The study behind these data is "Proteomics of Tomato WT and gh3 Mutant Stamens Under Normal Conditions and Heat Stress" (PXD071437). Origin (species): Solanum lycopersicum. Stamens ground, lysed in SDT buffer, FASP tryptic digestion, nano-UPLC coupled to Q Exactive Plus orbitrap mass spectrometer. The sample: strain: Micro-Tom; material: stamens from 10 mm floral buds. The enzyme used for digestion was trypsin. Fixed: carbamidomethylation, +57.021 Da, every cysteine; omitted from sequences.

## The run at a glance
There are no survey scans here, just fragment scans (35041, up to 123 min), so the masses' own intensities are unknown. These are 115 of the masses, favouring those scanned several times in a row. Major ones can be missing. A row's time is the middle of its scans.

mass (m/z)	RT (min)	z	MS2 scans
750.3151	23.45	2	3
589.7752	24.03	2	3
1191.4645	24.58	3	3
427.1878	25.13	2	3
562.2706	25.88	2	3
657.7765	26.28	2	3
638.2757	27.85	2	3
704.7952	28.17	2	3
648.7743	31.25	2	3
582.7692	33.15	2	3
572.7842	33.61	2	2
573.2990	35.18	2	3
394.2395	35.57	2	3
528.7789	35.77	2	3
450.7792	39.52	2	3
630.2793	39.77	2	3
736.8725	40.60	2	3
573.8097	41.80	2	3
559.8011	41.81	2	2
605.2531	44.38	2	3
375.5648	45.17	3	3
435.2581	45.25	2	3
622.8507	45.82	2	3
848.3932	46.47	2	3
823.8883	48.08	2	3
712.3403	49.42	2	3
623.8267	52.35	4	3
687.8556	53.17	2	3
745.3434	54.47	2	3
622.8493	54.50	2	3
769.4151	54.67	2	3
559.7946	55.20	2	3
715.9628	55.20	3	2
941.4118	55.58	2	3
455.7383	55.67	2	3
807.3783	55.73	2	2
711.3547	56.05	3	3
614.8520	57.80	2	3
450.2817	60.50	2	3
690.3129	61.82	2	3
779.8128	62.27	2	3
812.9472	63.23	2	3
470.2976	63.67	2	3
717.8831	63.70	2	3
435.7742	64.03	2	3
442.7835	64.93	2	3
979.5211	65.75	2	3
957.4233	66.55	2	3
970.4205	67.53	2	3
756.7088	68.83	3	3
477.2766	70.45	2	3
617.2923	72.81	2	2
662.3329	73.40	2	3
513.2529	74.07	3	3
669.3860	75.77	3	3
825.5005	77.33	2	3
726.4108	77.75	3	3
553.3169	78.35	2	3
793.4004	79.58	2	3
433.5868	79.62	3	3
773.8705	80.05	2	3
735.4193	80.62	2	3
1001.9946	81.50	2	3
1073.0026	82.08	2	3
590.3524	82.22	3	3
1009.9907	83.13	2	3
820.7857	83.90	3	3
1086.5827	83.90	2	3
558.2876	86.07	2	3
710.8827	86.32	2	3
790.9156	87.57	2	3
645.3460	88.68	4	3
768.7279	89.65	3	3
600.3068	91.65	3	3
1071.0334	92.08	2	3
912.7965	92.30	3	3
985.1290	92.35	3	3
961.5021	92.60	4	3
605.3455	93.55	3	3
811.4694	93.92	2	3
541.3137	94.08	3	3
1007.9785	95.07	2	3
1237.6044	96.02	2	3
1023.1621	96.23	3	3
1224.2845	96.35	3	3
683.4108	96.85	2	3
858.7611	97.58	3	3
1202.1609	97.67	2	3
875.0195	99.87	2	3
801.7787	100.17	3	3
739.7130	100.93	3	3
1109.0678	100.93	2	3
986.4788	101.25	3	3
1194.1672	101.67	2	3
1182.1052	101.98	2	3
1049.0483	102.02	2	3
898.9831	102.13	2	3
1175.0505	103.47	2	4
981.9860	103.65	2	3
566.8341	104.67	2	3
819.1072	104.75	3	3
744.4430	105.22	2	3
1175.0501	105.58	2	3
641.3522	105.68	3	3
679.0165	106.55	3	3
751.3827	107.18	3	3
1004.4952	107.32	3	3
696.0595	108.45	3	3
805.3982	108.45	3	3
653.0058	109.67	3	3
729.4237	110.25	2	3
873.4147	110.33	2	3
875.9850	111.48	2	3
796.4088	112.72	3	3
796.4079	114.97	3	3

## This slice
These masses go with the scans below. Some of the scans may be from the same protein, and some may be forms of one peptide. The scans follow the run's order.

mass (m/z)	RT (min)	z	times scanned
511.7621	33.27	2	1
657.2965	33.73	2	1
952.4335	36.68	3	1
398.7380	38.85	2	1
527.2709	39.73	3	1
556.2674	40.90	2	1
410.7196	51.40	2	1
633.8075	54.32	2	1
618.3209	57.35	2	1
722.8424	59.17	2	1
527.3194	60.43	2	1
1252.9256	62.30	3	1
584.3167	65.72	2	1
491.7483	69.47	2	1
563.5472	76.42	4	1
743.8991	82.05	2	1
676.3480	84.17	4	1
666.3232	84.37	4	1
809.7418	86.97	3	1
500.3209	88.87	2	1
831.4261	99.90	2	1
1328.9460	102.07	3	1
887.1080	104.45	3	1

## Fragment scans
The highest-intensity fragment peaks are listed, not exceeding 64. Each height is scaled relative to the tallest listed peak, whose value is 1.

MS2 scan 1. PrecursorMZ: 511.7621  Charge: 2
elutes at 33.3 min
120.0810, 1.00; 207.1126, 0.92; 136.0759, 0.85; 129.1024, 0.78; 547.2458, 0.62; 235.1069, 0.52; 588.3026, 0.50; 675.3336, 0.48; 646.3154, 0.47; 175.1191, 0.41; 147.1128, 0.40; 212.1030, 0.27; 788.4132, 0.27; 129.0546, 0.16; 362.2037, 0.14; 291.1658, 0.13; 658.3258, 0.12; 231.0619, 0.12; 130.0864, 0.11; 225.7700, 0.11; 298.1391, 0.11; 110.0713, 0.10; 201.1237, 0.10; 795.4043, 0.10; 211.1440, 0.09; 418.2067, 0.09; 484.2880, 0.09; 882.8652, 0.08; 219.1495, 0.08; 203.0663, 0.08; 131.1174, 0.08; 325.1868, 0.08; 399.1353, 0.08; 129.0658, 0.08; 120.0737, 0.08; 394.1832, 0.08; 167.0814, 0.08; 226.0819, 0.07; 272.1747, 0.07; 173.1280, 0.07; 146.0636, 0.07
Candidate: none found

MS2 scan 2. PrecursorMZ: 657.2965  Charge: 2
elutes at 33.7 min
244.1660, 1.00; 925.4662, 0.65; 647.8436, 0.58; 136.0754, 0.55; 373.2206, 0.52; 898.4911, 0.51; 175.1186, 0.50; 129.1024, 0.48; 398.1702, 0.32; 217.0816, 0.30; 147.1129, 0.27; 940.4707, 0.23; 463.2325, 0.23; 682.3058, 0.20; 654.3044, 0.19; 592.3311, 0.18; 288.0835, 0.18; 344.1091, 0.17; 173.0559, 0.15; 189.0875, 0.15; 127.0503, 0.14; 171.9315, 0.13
Candidate: GDDTPDDSPAVPK (90%)
Interpreted peaks:
129.1024 y1-H2O
147.1129 y1
173.0559 b2
244.1660 y2
288.0835 b3
463.2325 y9 2+
925.4662 y9

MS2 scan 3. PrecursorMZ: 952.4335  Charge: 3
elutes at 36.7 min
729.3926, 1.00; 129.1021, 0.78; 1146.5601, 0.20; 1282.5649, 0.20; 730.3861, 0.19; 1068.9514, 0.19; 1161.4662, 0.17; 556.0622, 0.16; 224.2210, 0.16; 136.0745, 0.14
Candidate: YKSELVDSSGSSSSGTHSQSDPSSSVPR (60%)
Interpreted peaks:
136.0745 Y immonium
729.3926 y7
1146.5601 y11
1282.5649 y26 2+

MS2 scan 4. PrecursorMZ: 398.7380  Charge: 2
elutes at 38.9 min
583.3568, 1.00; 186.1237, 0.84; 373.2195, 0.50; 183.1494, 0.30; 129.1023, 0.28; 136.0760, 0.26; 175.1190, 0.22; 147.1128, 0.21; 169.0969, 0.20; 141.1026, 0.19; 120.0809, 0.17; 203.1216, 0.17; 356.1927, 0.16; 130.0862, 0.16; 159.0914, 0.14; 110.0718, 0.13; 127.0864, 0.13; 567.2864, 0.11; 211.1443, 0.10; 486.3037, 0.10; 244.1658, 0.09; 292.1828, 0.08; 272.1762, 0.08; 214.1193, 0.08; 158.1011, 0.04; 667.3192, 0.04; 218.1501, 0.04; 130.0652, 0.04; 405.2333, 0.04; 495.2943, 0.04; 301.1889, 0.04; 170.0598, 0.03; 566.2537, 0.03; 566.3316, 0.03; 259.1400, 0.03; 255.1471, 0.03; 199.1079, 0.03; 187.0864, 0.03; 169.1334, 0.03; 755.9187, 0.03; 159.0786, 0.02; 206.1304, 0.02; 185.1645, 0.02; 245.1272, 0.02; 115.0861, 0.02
Candidate: NVPLPTR (75%)
Interpreted peaks:
175.1190 y1
183.1494 int(PL-CO)
186.1237 a2
199.1079 int(PT)
211.1443 int(PL)
214.1193 b2
259.1400 y2-NH3
292.1828 y5 2+
356.1927 y3-NH3
373.2195 y3
486.3037 y4
566.3316 y5-NH3
583.3568 y5

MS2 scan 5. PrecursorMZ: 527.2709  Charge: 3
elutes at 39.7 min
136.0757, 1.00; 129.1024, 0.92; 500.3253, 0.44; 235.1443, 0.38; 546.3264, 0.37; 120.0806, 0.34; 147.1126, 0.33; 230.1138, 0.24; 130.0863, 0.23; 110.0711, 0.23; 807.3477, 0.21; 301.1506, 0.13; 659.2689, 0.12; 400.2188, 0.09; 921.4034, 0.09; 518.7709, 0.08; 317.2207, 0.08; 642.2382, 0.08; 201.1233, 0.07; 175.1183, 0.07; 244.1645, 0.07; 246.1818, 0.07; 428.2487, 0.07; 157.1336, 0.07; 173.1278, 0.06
Candidate: unknown

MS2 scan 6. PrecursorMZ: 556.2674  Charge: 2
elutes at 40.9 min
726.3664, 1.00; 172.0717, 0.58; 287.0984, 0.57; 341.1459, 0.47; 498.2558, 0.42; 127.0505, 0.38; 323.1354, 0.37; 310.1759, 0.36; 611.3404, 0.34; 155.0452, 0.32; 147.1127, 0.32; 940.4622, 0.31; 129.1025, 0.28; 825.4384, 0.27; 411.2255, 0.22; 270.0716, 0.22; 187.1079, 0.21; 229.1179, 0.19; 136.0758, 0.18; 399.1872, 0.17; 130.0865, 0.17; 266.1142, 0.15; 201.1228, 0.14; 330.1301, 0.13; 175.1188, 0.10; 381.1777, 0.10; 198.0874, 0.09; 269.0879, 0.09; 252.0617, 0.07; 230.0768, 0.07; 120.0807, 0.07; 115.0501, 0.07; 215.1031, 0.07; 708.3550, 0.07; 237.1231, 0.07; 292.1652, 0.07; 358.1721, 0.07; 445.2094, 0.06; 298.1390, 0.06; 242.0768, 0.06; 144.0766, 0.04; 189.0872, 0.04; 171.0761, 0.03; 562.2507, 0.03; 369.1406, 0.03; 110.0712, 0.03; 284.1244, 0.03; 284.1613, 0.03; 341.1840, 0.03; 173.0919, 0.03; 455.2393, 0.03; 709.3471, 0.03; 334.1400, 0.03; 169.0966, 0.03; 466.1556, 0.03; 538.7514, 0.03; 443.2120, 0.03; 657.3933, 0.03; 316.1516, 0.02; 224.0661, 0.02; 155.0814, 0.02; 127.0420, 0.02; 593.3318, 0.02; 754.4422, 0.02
Candidate: GNDVDLSTYK (99%)
Interpreted peaks:
129.1025 y1-H2O
130.0865 y1-NH3
136.0758 Y immonium
144.0766 a2
147.1127 y1
155.0452 b2-NH3
171.0761 int(ST-H2O)
172.0717 b2
187.1079 int(DV-CO)
189.0872 int(ST)
201.1228 int(LS)
215.1031 int(DV)
229.1179 int(DL)
230.0768 int(ND)
269.0879 b3-H2O
270.0716 b3-NH3
287.0984 b3
292.1652 y2-H2O
298.1390 int(DLS-H2O)
310.1759 y2
316.1516 int(DLS)
330.1301 int(DVD)
369.1406 b4-NH3
411.2255 y3
443.2120 int(DVDL)
498.2558 y4
593.3318 y5-H2O
611.3404 y5
708.3550 y6-H2O
709.3471 y6-NH3
726.3664 y6
825.4384 y7
940.4622 y8

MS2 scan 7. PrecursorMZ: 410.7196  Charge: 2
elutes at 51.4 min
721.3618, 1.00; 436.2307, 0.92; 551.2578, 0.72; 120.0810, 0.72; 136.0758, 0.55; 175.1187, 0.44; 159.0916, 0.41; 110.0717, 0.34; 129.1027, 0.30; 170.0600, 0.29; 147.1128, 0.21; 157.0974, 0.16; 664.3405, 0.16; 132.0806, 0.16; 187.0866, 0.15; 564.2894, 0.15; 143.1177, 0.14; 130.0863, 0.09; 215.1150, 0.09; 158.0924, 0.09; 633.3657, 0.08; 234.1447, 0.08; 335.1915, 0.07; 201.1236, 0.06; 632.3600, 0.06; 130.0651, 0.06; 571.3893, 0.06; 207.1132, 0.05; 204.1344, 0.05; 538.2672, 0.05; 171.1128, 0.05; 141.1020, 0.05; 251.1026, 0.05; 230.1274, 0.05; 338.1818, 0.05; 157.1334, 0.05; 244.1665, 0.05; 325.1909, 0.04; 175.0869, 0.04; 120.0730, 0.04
Candidate: VGDFGVAR (45%)
Interpreted peaks:
120.0810 F immonium
129.1027 a2
157.0974 b2
158.0924 y1-NH3
175.1187 y1
664.3405 y6
721.3618 y7

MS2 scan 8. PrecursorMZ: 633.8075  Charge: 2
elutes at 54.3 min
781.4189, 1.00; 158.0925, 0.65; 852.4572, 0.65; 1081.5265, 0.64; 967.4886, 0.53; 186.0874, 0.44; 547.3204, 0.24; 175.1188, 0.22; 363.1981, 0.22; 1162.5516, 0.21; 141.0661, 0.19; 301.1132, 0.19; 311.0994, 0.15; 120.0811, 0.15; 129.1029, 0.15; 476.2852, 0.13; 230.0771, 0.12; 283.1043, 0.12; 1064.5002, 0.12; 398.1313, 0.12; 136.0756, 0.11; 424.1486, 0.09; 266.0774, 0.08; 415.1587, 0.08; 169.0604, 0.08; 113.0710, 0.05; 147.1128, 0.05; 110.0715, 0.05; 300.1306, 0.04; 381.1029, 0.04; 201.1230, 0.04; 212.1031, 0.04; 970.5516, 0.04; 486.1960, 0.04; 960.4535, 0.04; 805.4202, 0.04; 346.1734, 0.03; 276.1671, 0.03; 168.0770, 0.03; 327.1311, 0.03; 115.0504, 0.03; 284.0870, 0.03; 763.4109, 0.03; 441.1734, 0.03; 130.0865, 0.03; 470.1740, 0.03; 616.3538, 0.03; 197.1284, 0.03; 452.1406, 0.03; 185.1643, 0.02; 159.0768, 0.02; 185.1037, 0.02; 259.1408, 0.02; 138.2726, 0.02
Candidate: NANDAFSALSTR (99%)
Interpreted peaks:
120.0811 F immonium
141.0661 int(SA-H2O)
158.0925 a2
159.0768 int(SA)
168.0770 b2-H2O
169.0604 b2-NH3
175.1188 y1
186.0874 b2
201.1230 int(LS)
230.0771 int(ND)
259.1408 y2-NH3
276.1671 y2
283.1043 b3-NH3
300.1306 b3
301.1132 int(AND)
346.1734 y3-NH3
363.1981 y3
398.1313 b4-NH3
415.1587 b4
476.2852 y4
486.1960 b5
547.3204 y5
763.4109 y7-H2O
781.4189 y7
852.4572 y8
967.4886 y9
1064.5002 y10-NH3
1081.5265 y10

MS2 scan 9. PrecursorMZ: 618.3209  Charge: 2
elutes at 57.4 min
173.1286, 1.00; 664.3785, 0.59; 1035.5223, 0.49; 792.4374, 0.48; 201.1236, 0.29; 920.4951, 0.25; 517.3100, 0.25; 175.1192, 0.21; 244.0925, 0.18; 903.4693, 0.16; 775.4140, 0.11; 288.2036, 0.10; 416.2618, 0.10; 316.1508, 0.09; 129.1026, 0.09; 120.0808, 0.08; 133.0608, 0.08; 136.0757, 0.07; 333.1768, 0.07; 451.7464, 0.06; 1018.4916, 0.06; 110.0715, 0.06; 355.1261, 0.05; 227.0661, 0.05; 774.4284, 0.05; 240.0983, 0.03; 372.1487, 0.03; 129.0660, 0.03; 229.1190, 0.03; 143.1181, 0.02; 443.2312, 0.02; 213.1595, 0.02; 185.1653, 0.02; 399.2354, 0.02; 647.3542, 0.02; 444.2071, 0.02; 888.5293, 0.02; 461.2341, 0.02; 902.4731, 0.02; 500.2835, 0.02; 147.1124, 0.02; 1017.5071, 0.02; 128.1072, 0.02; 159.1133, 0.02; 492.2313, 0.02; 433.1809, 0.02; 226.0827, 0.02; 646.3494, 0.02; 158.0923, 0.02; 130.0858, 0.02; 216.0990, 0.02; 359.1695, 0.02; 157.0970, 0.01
Candidate: SLDQQFTQLR (99%)
Interpreted peaks:
120.0808 F immonium
158.0923 y1-NH3
173.1286 a2
175.1192 y1
201.1236 b2
216.0990 int(DQ-CO)
229.1190 int(LD)
244.0925 int(DQ)
288.2036 y2
316.1508 b3
372.1487 int(DQQ)
399.2354 y3-NH3
416.2618 y3
444.2071 b4
451.7464 y7-H2O 2+
500.2835 y4-NH3
517.3100 y4
647.3542 y5-NH3
664.3785 y5
774.4284 y6-H2O
775.4140 y6-NH3
792.4374 y6
903.4693 y7-NH3
920.4951 y7
1017.5071 y8-H2O
1018.4916 y8-NH3
1035.5223 y8

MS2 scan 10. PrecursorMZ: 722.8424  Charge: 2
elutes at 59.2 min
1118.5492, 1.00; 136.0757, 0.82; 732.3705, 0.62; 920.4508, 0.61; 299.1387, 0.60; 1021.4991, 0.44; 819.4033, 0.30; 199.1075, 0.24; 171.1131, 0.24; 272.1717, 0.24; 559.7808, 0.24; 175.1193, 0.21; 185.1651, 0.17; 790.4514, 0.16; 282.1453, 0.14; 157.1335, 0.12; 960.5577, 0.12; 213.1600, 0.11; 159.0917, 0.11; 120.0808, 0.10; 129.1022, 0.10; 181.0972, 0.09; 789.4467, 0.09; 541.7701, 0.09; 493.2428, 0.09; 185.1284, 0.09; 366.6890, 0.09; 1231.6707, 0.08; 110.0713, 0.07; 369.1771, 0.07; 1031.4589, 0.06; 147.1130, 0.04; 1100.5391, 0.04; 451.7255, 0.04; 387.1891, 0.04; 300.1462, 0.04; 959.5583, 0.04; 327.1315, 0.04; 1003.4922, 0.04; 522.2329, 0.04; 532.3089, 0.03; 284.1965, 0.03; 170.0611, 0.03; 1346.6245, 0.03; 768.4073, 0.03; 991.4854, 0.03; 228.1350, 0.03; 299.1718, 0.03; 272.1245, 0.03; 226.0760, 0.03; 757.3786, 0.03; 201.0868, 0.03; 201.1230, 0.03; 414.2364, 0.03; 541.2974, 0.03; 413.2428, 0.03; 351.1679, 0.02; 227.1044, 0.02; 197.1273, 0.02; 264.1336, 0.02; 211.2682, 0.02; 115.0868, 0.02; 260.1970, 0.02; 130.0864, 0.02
Candidate: YYPTTSPLSMER (99%)
Interpreted peaks:
136.0757 Y immonium
171.1131 int(PT-CO)
175.1193 y1
181.0972 int(PT-H2O)
199.1075 int(PT)
201.1230 int(LS)
299.1387 a2
327.1315 b2
366.6890 y6 2+
387.1891 int(PTTS)
451.7255 y8-H2O 2+
522.2329 y4
559.7808 y10 2+
732.3705 y6
819.4033 y7
920.4508 y8
1003.4922 y9-H2O
1021.4991 y9
1100.5391 y10-H2O
1118.5492 y10

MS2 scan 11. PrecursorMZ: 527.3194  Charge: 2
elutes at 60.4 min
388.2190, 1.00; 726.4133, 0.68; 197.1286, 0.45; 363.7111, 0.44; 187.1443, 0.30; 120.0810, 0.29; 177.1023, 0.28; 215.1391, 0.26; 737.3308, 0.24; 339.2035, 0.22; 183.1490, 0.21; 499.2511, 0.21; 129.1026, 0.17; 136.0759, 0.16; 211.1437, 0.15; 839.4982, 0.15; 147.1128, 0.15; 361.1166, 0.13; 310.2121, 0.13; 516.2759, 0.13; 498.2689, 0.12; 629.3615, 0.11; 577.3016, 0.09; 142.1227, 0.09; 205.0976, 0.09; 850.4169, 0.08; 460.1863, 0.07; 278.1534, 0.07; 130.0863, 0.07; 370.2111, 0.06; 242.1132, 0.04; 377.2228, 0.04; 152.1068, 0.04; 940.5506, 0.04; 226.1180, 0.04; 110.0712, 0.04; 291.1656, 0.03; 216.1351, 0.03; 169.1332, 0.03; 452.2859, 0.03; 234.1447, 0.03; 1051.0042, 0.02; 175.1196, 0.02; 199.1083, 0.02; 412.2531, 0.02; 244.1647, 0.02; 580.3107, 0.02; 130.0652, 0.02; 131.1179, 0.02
Candidate: LTLPIQPGSK (99%)
Interpreted peaks:
129.1026 y1-H2O
130.0863 y1-NH3
147.1128 y1
183.1490 int(LP-CO)
187.1443 a2
197.1286 b2-H2O
211.1437 int(LP)
215.1391 b2
216.1351 y2-H2O
226.1180 int(QP)
234.1447 y2
242.1132 int(PGS)
291.1656 y3
310.2121 b3-H2O
339.2035 int(PIQ)
363.7111 y7 2+
370.2111 y4-H2O
388.2190 y4
452.2859 int(LPIQ)
498.2689 y5-H2O
499.2511 y5-NH3
516.2759 y5
580.3107 int(PIQPGS)
629.3615 y6
726.4133 y7
839.4982 y8
940.5506 y9
Likely co-fragmented peptide: GFICAEVMK/2 at m/z 527.76, with b2 205.0976, y2 278.1534, y3 377.2228, y5 577.3016, y6 737.3308, y7 850.4169

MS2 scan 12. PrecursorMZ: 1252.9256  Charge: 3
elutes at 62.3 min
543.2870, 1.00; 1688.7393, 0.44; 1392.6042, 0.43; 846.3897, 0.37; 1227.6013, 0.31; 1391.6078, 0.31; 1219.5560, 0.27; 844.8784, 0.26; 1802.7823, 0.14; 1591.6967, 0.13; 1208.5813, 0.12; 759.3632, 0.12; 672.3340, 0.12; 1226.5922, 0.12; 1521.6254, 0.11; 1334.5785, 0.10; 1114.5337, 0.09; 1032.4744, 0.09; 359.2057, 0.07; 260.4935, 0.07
Candidate: IPVVSQNETGNSPLSSGSSLNPAEGDSTNASSEPSSPR (90%)
Interpreted peaks:
359.2057 y3
543.2870 y5
672.3340 y6
759.3632 y7
844.8784 y17 2+
846.3897 y8
1114.5337 y11-H2O
1208.5813 b12-H2O
1219.5560 y12
1226.5922 b12
1334.5785 y13
1391.6078 y14
1392.6042 y14 iso1
1591.6967 y16
1688.7393 y17
1802.7823 y18

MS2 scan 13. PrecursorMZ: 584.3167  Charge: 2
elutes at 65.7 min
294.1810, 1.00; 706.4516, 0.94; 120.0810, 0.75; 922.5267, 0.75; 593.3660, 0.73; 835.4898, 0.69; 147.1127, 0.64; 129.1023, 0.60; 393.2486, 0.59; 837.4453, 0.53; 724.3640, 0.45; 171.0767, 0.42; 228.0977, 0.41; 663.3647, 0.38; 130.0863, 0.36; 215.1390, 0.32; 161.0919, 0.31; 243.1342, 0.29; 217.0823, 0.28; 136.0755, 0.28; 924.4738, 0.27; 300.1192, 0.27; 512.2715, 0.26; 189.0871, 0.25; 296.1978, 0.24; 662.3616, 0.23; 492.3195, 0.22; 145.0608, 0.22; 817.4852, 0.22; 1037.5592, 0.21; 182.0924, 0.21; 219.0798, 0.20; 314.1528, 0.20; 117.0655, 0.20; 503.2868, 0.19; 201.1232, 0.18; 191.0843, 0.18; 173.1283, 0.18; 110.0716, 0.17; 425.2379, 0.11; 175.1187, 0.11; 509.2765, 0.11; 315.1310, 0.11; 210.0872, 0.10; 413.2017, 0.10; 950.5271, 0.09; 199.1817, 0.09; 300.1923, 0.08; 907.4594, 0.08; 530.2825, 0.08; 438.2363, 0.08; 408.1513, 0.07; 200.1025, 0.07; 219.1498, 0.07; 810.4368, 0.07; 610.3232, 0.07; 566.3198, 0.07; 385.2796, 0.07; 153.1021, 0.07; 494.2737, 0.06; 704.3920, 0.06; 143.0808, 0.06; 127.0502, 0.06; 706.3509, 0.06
Candidate: GSTSELTVVFK (99%)
Interpreted peaks:
117.0655 a2
120.0810 F immonium
127.0502 b2-H2O
129.1023 y1-H2O
130.0863 y1-NH3
145.0608 b2
147.1127 y1
161.0919 int(ST-CO)
171.0767 int(ST-H2O)
173.1283 int(TV-CO)
189.0871 int(ST)
201.1232 int(TV)
215.1390 int(LT)
217.0823 int(SE)
228.0977 b3-H2O
243.1342 int(EL)
294.1810 y2
300.1923 int(TVV)
315.1310 b4-H2O
393.2486 y3
492.3195 y4
503.2868 y9-H2O 2+
593.3660 y5
706.4516 y6
817.4852 y7-H2O
835.4898 y7
922.5267 y8

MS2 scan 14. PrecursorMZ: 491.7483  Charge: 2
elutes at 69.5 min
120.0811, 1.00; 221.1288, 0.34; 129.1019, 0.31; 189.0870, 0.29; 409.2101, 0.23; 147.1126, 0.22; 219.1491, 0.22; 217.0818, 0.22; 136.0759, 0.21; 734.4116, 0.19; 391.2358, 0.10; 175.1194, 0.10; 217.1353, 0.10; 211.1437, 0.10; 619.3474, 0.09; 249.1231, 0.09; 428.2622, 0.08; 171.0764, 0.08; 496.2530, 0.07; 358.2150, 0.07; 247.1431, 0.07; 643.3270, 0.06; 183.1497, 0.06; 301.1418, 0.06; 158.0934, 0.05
Candidate: SEFPIFDK (70%)
Interpreted peaks:
120.0811 F immonium
129.1019 y1-H2O
147.1126 y1
183.1497 int(PI-CO)
189.0870 a2
211.1437 int(PI)
217.0818 b2
358.2150 int(FPI)
409.2101 y3
619.3474 y5

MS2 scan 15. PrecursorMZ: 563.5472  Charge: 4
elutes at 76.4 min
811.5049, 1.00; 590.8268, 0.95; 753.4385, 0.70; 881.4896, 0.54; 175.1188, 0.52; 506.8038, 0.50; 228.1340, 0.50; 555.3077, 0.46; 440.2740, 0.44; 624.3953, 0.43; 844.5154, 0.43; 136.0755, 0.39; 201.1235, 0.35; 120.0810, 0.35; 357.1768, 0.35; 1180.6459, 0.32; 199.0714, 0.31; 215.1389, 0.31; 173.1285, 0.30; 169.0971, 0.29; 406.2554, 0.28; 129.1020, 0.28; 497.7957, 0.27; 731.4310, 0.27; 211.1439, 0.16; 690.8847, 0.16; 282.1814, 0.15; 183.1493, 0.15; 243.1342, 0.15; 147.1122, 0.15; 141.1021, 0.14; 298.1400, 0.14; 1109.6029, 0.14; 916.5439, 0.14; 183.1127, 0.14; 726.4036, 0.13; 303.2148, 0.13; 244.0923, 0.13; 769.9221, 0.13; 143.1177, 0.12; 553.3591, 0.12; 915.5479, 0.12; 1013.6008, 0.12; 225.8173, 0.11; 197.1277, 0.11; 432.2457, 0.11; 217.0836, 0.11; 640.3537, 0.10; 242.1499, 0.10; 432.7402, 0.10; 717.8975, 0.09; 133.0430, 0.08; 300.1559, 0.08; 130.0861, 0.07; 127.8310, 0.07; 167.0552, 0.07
Candidate: GGLELNESATVADLQEAIHKR (99%)
Interpreted peaks:
173.1285 int(TV-CO)
175.1188 y1
183.1127 int(TV-H2O)
199.0714 int(ES-H2O)
201.1235 int(TV)
215.1389 int(LE-CO)
217.0836 int(ES)
228.1340 b3
242.1499 int(LQ)
243.1342 int(LE)
244.0923 int(NE)
300.1559 int(GLE)
303.2148 y2
357.1768 b4
432.2457 y7-H2O 2+
432.7402 y7-NH3 2+
440.2740 y3
497.7957 y8 2+
553.3591 y4
555.3077 y9 2+
590.8268 y10 2+
624.3953 y5
690.8847 y12 2+
726.4036 y13 2+
753.4385 y6
769.9221 y14 2+
881.4896 y7
1109.6029 y9
1180.6459 y10

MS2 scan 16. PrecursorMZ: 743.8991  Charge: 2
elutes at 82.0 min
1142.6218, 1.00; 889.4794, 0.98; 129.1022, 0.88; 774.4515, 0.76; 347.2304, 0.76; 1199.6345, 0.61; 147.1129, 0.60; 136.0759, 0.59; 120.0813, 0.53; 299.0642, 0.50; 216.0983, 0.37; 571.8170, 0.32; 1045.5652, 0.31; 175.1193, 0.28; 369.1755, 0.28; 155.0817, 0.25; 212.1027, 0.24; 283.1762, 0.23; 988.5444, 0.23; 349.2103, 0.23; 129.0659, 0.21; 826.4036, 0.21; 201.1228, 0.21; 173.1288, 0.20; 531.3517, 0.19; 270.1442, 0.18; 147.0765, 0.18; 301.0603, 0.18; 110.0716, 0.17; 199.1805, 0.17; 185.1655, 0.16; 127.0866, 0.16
Candidate: SSLGPGVDGWAISLK (99%)
Interpreted peaks:
127.0866 int(GP-CO)
129.1022 y1-H2O
147.0765 a2
147.1129 y1
155.0817 int(GP)
173.1288 int(SL-CO)
201.1228 int(SL)
212.1027 int(GPG)
270.1442 b3-H2O
347.2304 y3
369.1755 int(PGVD)
531.3517 y5
571.8170 y11 2+
774.4515 y7
889.4794 y8
988.5444 y9
1045.5652 y10
1142.6218 y11
1199.6345 y12

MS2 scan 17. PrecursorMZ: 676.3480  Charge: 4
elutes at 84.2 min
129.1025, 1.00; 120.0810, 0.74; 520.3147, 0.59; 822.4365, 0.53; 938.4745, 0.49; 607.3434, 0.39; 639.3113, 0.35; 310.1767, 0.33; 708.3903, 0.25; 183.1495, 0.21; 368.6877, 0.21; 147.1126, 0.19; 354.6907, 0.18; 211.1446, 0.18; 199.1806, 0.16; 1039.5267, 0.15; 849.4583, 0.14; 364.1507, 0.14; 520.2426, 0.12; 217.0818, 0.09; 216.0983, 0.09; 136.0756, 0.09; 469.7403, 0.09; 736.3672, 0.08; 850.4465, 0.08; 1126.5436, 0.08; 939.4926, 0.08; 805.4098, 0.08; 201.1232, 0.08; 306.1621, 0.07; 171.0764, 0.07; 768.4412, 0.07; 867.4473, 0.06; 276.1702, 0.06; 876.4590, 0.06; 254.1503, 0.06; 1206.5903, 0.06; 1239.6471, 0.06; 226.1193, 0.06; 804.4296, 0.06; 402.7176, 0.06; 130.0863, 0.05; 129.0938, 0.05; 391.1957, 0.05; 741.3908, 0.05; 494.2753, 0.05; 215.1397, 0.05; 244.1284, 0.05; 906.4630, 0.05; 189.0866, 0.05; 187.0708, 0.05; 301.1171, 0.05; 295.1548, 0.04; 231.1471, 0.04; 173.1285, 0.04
Candidate: FKSEFPIFDKIEVNGENTSPLYK (99%)
Interpreted peaks:
120.0810 F immonium
129.1025 y1-H2O
130.0863 y1-NH3
136.0756 Y immonium
147.1126 y1
171.0764 int(TS-H2O)
183.1495 int(PI-CO)
187.0708 int(GE)
189.0866 int(TS)
211.1446 int(PI)
216.0983 int(NT)
217.0818 int(SE)
244.1284 int(DK)
276.1702 b2
301.1171 int(NGE)
310.1767 y2
364.1507 int(SEF)
368.6877 b6 2+
391.1957 int(FDK)
402.7176 y7-H2O 2+
520.3147 y4
607.3434 y5
639.3113 b5
708.3903 y6
736.3672 b6
741.3908 b12 2+
804.4296 y7-H2O
805.4098 y7-NH3
822.4365 y7
849.4583 b7
867.4473 b15-H2O 2+
876.4590 b15 2+
1039.5267 b18-H2O 2+
1239.6471 b10

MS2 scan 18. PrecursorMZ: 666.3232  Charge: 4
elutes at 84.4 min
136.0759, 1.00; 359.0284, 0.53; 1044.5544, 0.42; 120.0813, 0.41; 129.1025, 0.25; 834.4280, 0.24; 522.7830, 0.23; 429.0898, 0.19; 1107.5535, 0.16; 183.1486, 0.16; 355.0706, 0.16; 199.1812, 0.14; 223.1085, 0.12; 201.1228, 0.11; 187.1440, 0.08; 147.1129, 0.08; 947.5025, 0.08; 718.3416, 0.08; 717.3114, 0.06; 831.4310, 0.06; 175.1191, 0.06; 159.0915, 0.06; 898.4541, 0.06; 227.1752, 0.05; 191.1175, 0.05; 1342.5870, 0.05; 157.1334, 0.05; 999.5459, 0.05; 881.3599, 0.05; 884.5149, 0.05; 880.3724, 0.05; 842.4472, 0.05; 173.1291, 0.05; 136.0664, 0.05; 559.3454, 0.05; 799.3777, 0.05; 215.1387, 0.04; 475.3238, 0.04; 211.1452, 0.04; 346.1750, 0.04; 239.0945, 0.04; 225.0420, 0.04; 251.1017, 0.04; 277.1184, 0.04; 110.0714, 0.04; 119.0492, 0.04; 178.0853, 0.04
Candidate: YSLFDPCKEMAYIPLDEDTKVK (90%)
Interpreted peaks:
120.0813 F immonium
129.1025 y1-H2O
136.0759 Y immonium
147.1129 y1
173.1291 int(SL-CO)
183.1486 int(IP-CO)
201.1228 int(SL)
211.1452 int(IP)
223.1085 a2
251.1017 b2
346.1750 b3-H2O
475.3238 y4
522.7830 y9 2+
834.4280 y7
947.5025 y8
1044.5544 y9
1342.5870 b11

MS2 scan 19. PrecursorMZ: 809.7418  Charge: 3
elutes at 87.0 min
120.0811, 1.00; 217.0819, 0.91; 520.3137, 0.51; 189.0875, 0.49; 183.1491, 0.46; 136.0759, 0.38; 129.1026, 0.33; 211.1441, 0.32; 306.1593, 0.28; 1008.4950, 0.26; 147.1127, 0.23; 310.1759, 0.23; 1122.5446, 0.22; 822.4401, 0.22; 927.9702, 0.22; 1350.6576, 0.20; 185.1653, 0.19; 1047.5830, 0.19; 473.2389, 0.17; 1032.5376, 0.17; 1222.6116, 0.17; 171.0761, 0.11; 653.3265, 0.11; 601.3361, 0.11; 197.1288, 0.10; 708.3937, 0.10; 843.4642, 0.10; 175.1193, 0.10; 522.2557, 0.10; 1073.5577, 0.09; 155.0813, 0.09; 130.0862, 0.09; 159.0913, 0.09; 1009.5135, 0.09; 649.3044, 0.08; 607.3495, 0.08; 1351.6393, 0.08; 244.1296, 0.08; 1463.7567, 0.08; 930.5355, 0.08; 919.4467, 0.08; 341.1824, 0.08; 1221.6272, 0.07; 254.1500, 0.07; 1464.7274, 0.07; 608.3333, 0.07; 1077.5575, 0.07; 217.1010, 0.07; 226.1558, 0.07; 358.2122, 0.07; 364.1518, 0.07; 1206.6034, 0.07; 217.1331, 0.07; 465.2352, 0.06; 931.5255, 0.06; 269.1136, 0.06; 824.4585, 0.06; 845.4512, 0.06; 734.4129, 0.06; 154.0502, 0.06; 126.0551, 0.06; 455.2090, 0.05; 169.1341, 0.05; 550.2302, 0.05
Relative to scan 17, this peptide measures about 275.16 Da lighter. Shared peaks include that scan's y1, y2, y4, y5, y6 and y7. Shifted by that mass: that scan's b5 to 364.1518 (b3 here).
Candidate: SEFPIFDKIEVNGENTSPLYK (99%)
Interpreted peaks:
120.0811 F immonium
129.1026 y1-H2O
130.0862 y1-NH3
136.0759 Y immonium
147.1127 y1
183.1491 int(PI-CO)
189.0875 a2
211.1441 int(PI)
217.0819 b2
244.1296 int(DK)
310.1759 y2
358.2122 int(FPI)
364.1518 b3
473.2389 int(PIFD)
520.3137 y4
601.3361 int(PIFDK)
607.3495 y5
708.3937 y6
822.4401 y7
1008.4950 y9
1032.5376 y18 2+
1077.5575 b9
1122.5446 y10
1206.6034 b10
1221.6272 y11
1350.6576 y12
1463.7567 y13

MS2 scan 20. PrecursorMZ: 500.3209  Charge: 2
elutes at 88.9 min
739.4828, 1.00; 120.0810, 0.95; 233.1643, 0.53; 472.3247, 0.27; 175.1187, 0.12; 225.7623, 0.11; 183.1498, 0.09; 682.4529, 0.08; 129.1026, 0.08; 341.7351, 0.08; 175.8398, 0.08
Candidate: FLGPIAILR (99%)
Interpreted peaks:
120.0810 F immonium
175.1187 y1
233.1643 a2
341.7351 y6 2+
472.3247 y4
682.4529 y6
739.4828 y7

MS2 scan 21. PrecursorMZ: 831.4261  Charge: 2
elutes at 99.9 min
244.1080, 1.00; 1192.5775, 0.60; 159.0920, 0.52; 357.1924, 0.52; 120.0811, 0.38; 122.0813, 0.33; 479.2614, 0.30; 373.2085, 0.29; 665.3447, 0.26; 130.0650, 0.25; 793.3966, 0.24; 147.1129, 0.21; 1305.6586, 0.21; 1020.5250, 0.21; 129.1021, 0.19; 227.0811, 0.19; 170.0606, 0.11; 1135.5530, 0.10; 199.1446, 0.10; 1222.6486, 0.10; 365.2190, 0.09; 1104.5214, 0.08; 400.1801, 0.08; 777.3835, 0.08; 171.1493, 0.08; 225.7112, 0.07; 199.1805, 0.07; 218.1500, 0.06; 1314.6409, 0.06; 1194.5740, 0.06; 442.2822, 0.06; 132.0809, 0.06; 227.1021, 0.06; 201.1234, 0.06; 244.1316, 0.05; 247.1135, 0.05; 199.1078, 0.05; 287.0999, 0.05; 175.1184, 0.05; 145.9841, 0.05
Candidate: WGLLGDNIQWNFAK (99%)
Interpreted peaks:
120.0811 F immonium
129.1021 y1-H2O
147.1129 y1
159.0920 W immonium
201.1234 y2-NH3
218.1500 y2
244.1080 b2
287.0999 int(GDN)
357.1924 b3
365.2190 y3
400.1801 int(LGDN)
479.2614 y4
665.3447 y5
793.3966 y6
1020.5250 y8
1135.5530 y9
1192.5775 y10
1305.6586 y11

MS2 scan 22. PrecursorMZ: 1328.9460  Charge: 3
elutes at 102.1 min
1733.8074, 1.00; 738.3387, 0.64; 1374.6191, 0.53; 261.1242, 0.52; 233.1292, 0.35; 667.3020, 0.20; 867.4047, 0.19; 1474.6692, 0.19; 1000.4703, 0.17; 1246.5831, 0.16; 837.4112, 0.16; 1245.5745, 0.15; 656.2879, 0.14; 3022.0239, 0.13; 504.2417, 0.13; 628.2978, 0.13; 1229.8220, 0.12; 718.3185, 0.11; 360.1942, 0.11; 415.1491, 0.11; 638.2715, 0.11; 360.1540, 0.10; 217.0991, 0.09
Candidate: FSATPFDLDFNLNNPDSDQIPYVESGTYVAYNNEK (60%)
Interpreted peaks:
217.0991 b2-H2O
233.1292 int(PY-CO)
261.1242 int(PY)
360.1540 int(PFD)
360.1942 int(PYV)
415.1491 int(PDSD)
504.2417 b5
656.2879 int(PDSDQI)
667.3020 y5
738.3387 y6
837.4112 y7
867.4047 y15 2+
1000.4703 y8
1245.5745 y11
1246.5831 y11 iso1
1374.6191 y12
1733.8074 y15

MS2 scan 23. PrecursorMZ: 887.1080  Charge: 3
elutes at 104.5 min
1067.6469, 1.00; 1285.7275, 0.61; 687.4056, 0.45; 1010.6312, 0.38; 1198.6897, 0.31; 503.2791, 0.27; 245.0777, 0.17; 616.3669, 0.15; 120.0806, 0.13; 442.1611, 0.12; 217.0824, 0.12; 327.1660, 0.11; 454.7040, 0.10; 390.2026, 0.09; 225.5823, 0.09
Candidate: unknown
Part of the spectrum fits: DEDGASMGPLLALLQDK/2 at m/z 886.94, with b2 245.0777, y4 503.2791, y5 616.3669, y6 687.4056, y9 1010.6312, y10 1067.6469, y11 1198.6897

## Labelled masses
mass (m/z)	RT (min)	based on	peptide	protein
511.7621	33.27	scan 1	no label	-
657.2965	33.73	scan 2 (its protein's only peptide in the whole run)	GDDTPDDSPAVPK	RIN4 pathogenic type III effector avirulence factor Avr cleavage site domain-containing protein (A0A3Q7JE92) (rests on one peptide)
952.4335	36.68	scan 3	YKSELVDSSGSSSSGTHSQSDPSSSVPR (uncertain)	Metaxin (A0A3Q7H5F5), if the peptide is right
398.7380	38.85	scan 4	NVPLPTR (uncertain)	ADP,ATP carrier protein (A0A3Q7J9Q2), if the peptide is right
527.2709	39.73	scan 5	no label	-
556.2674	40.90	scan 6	GNDVDLSTYK	Glutathione peroxidase (A0A3Q7JAZ2)
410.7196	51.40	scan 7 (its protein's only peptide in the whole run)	VGDFGVAR (only a guess)	non-specific serine/threonine protein kinase (A0A3Q7F6K7), if the peptide is right (rests on one peptide)
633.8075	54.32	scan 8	NANDAFSALSTR	Metaxin (A0A3Q7H5F5)
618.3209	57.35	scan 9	SLDQQFTQLR	ADP,ATP carrier protein (A0A3Q7J9Q2)
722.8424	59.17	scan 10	YYPTTSPLSMER	a variant or close relative of Glutathione peroxidase (A0A3Q7JAZ2)
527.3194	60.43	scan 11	LTLPIQPGSK	Enoyl-CoA reductase (A0A3Q7GNS4)
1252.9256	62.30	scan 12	IPVVSQNETGNSPLSSGSSLNPAEGDSTNASSEPSSPR	ADP,ATP carrier protein (A0A3Q7J9Q2)
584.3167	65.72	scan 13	GSTSELTVVFK	Enoyl-CoA reductase (A0A3Q7GNS4)
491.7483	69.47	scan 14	SEFPIFDK (uncertain)	Glutathione peroxidase (A0A3Q7JAZ2), if the peptide is right
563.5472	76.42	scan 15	GGLELNESATVADLQEAIHKR	Enoyl-CoA reductase (A0A3Q7GNS4)
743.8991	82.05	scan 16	SSLGPGVDGWAISLK	ADP,ATP carrier protein (A0A3Q7J9Q2)
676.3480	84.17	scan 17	FKSEFPIFDKIEVNGENTSPLYK	Glutathione peroxidase (A0A3Q7JAZ2)
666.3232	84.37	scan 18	YSLFDPCKEMAYIPLDEDTKVK	ADP,ATP carrier protein (A0A3Q7J9Q2)
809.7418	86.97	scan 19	SEFPIFDKIEVNGENTSPLYK	Glutathione peroxidase (A0A3Q7JAZ2)
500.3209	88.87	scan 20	FLGPIAILR	ADP,ATP carrier protein (A0A3Q7J9Q2)
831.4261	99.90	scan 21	WGLLGDNIQWNFAK	Glutathione peroxidase (A0A3Q7JAZ2)
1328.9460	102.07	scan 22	FSATPFDLDFNLNNPDSDQIPYVESGTYVAYNNEK (uncertain)	Metaxin (A0A3Q7H5F5), if the peptide is right
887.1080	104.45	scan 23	no label	-

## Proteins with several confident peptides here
- Scans 6, 10, 17, 19 and 21: 5 peptides of Glutathione peroxidase (A0A3Q7JAZ2) or of its close relatives. Scan 14 may belong here too.
- Scans 9, 12, 16, 18 and 20: 5 peptides of ADP,ATP carrier protein (LOC101263496, A0A3Q7J9Q2). These scans cover residues 222-230, 296-310, 489-510, 565-574 and 590-627 of its 629 residues. Scan 4 may belong here too.
- Scans 11, 13 and 15: 3 peptides of Enoyl-CoA reductase (LOC101263911, A0A3Q7GNS4). These scans cover residues 16-36, 47-56 and 74-84 of its 310 residues.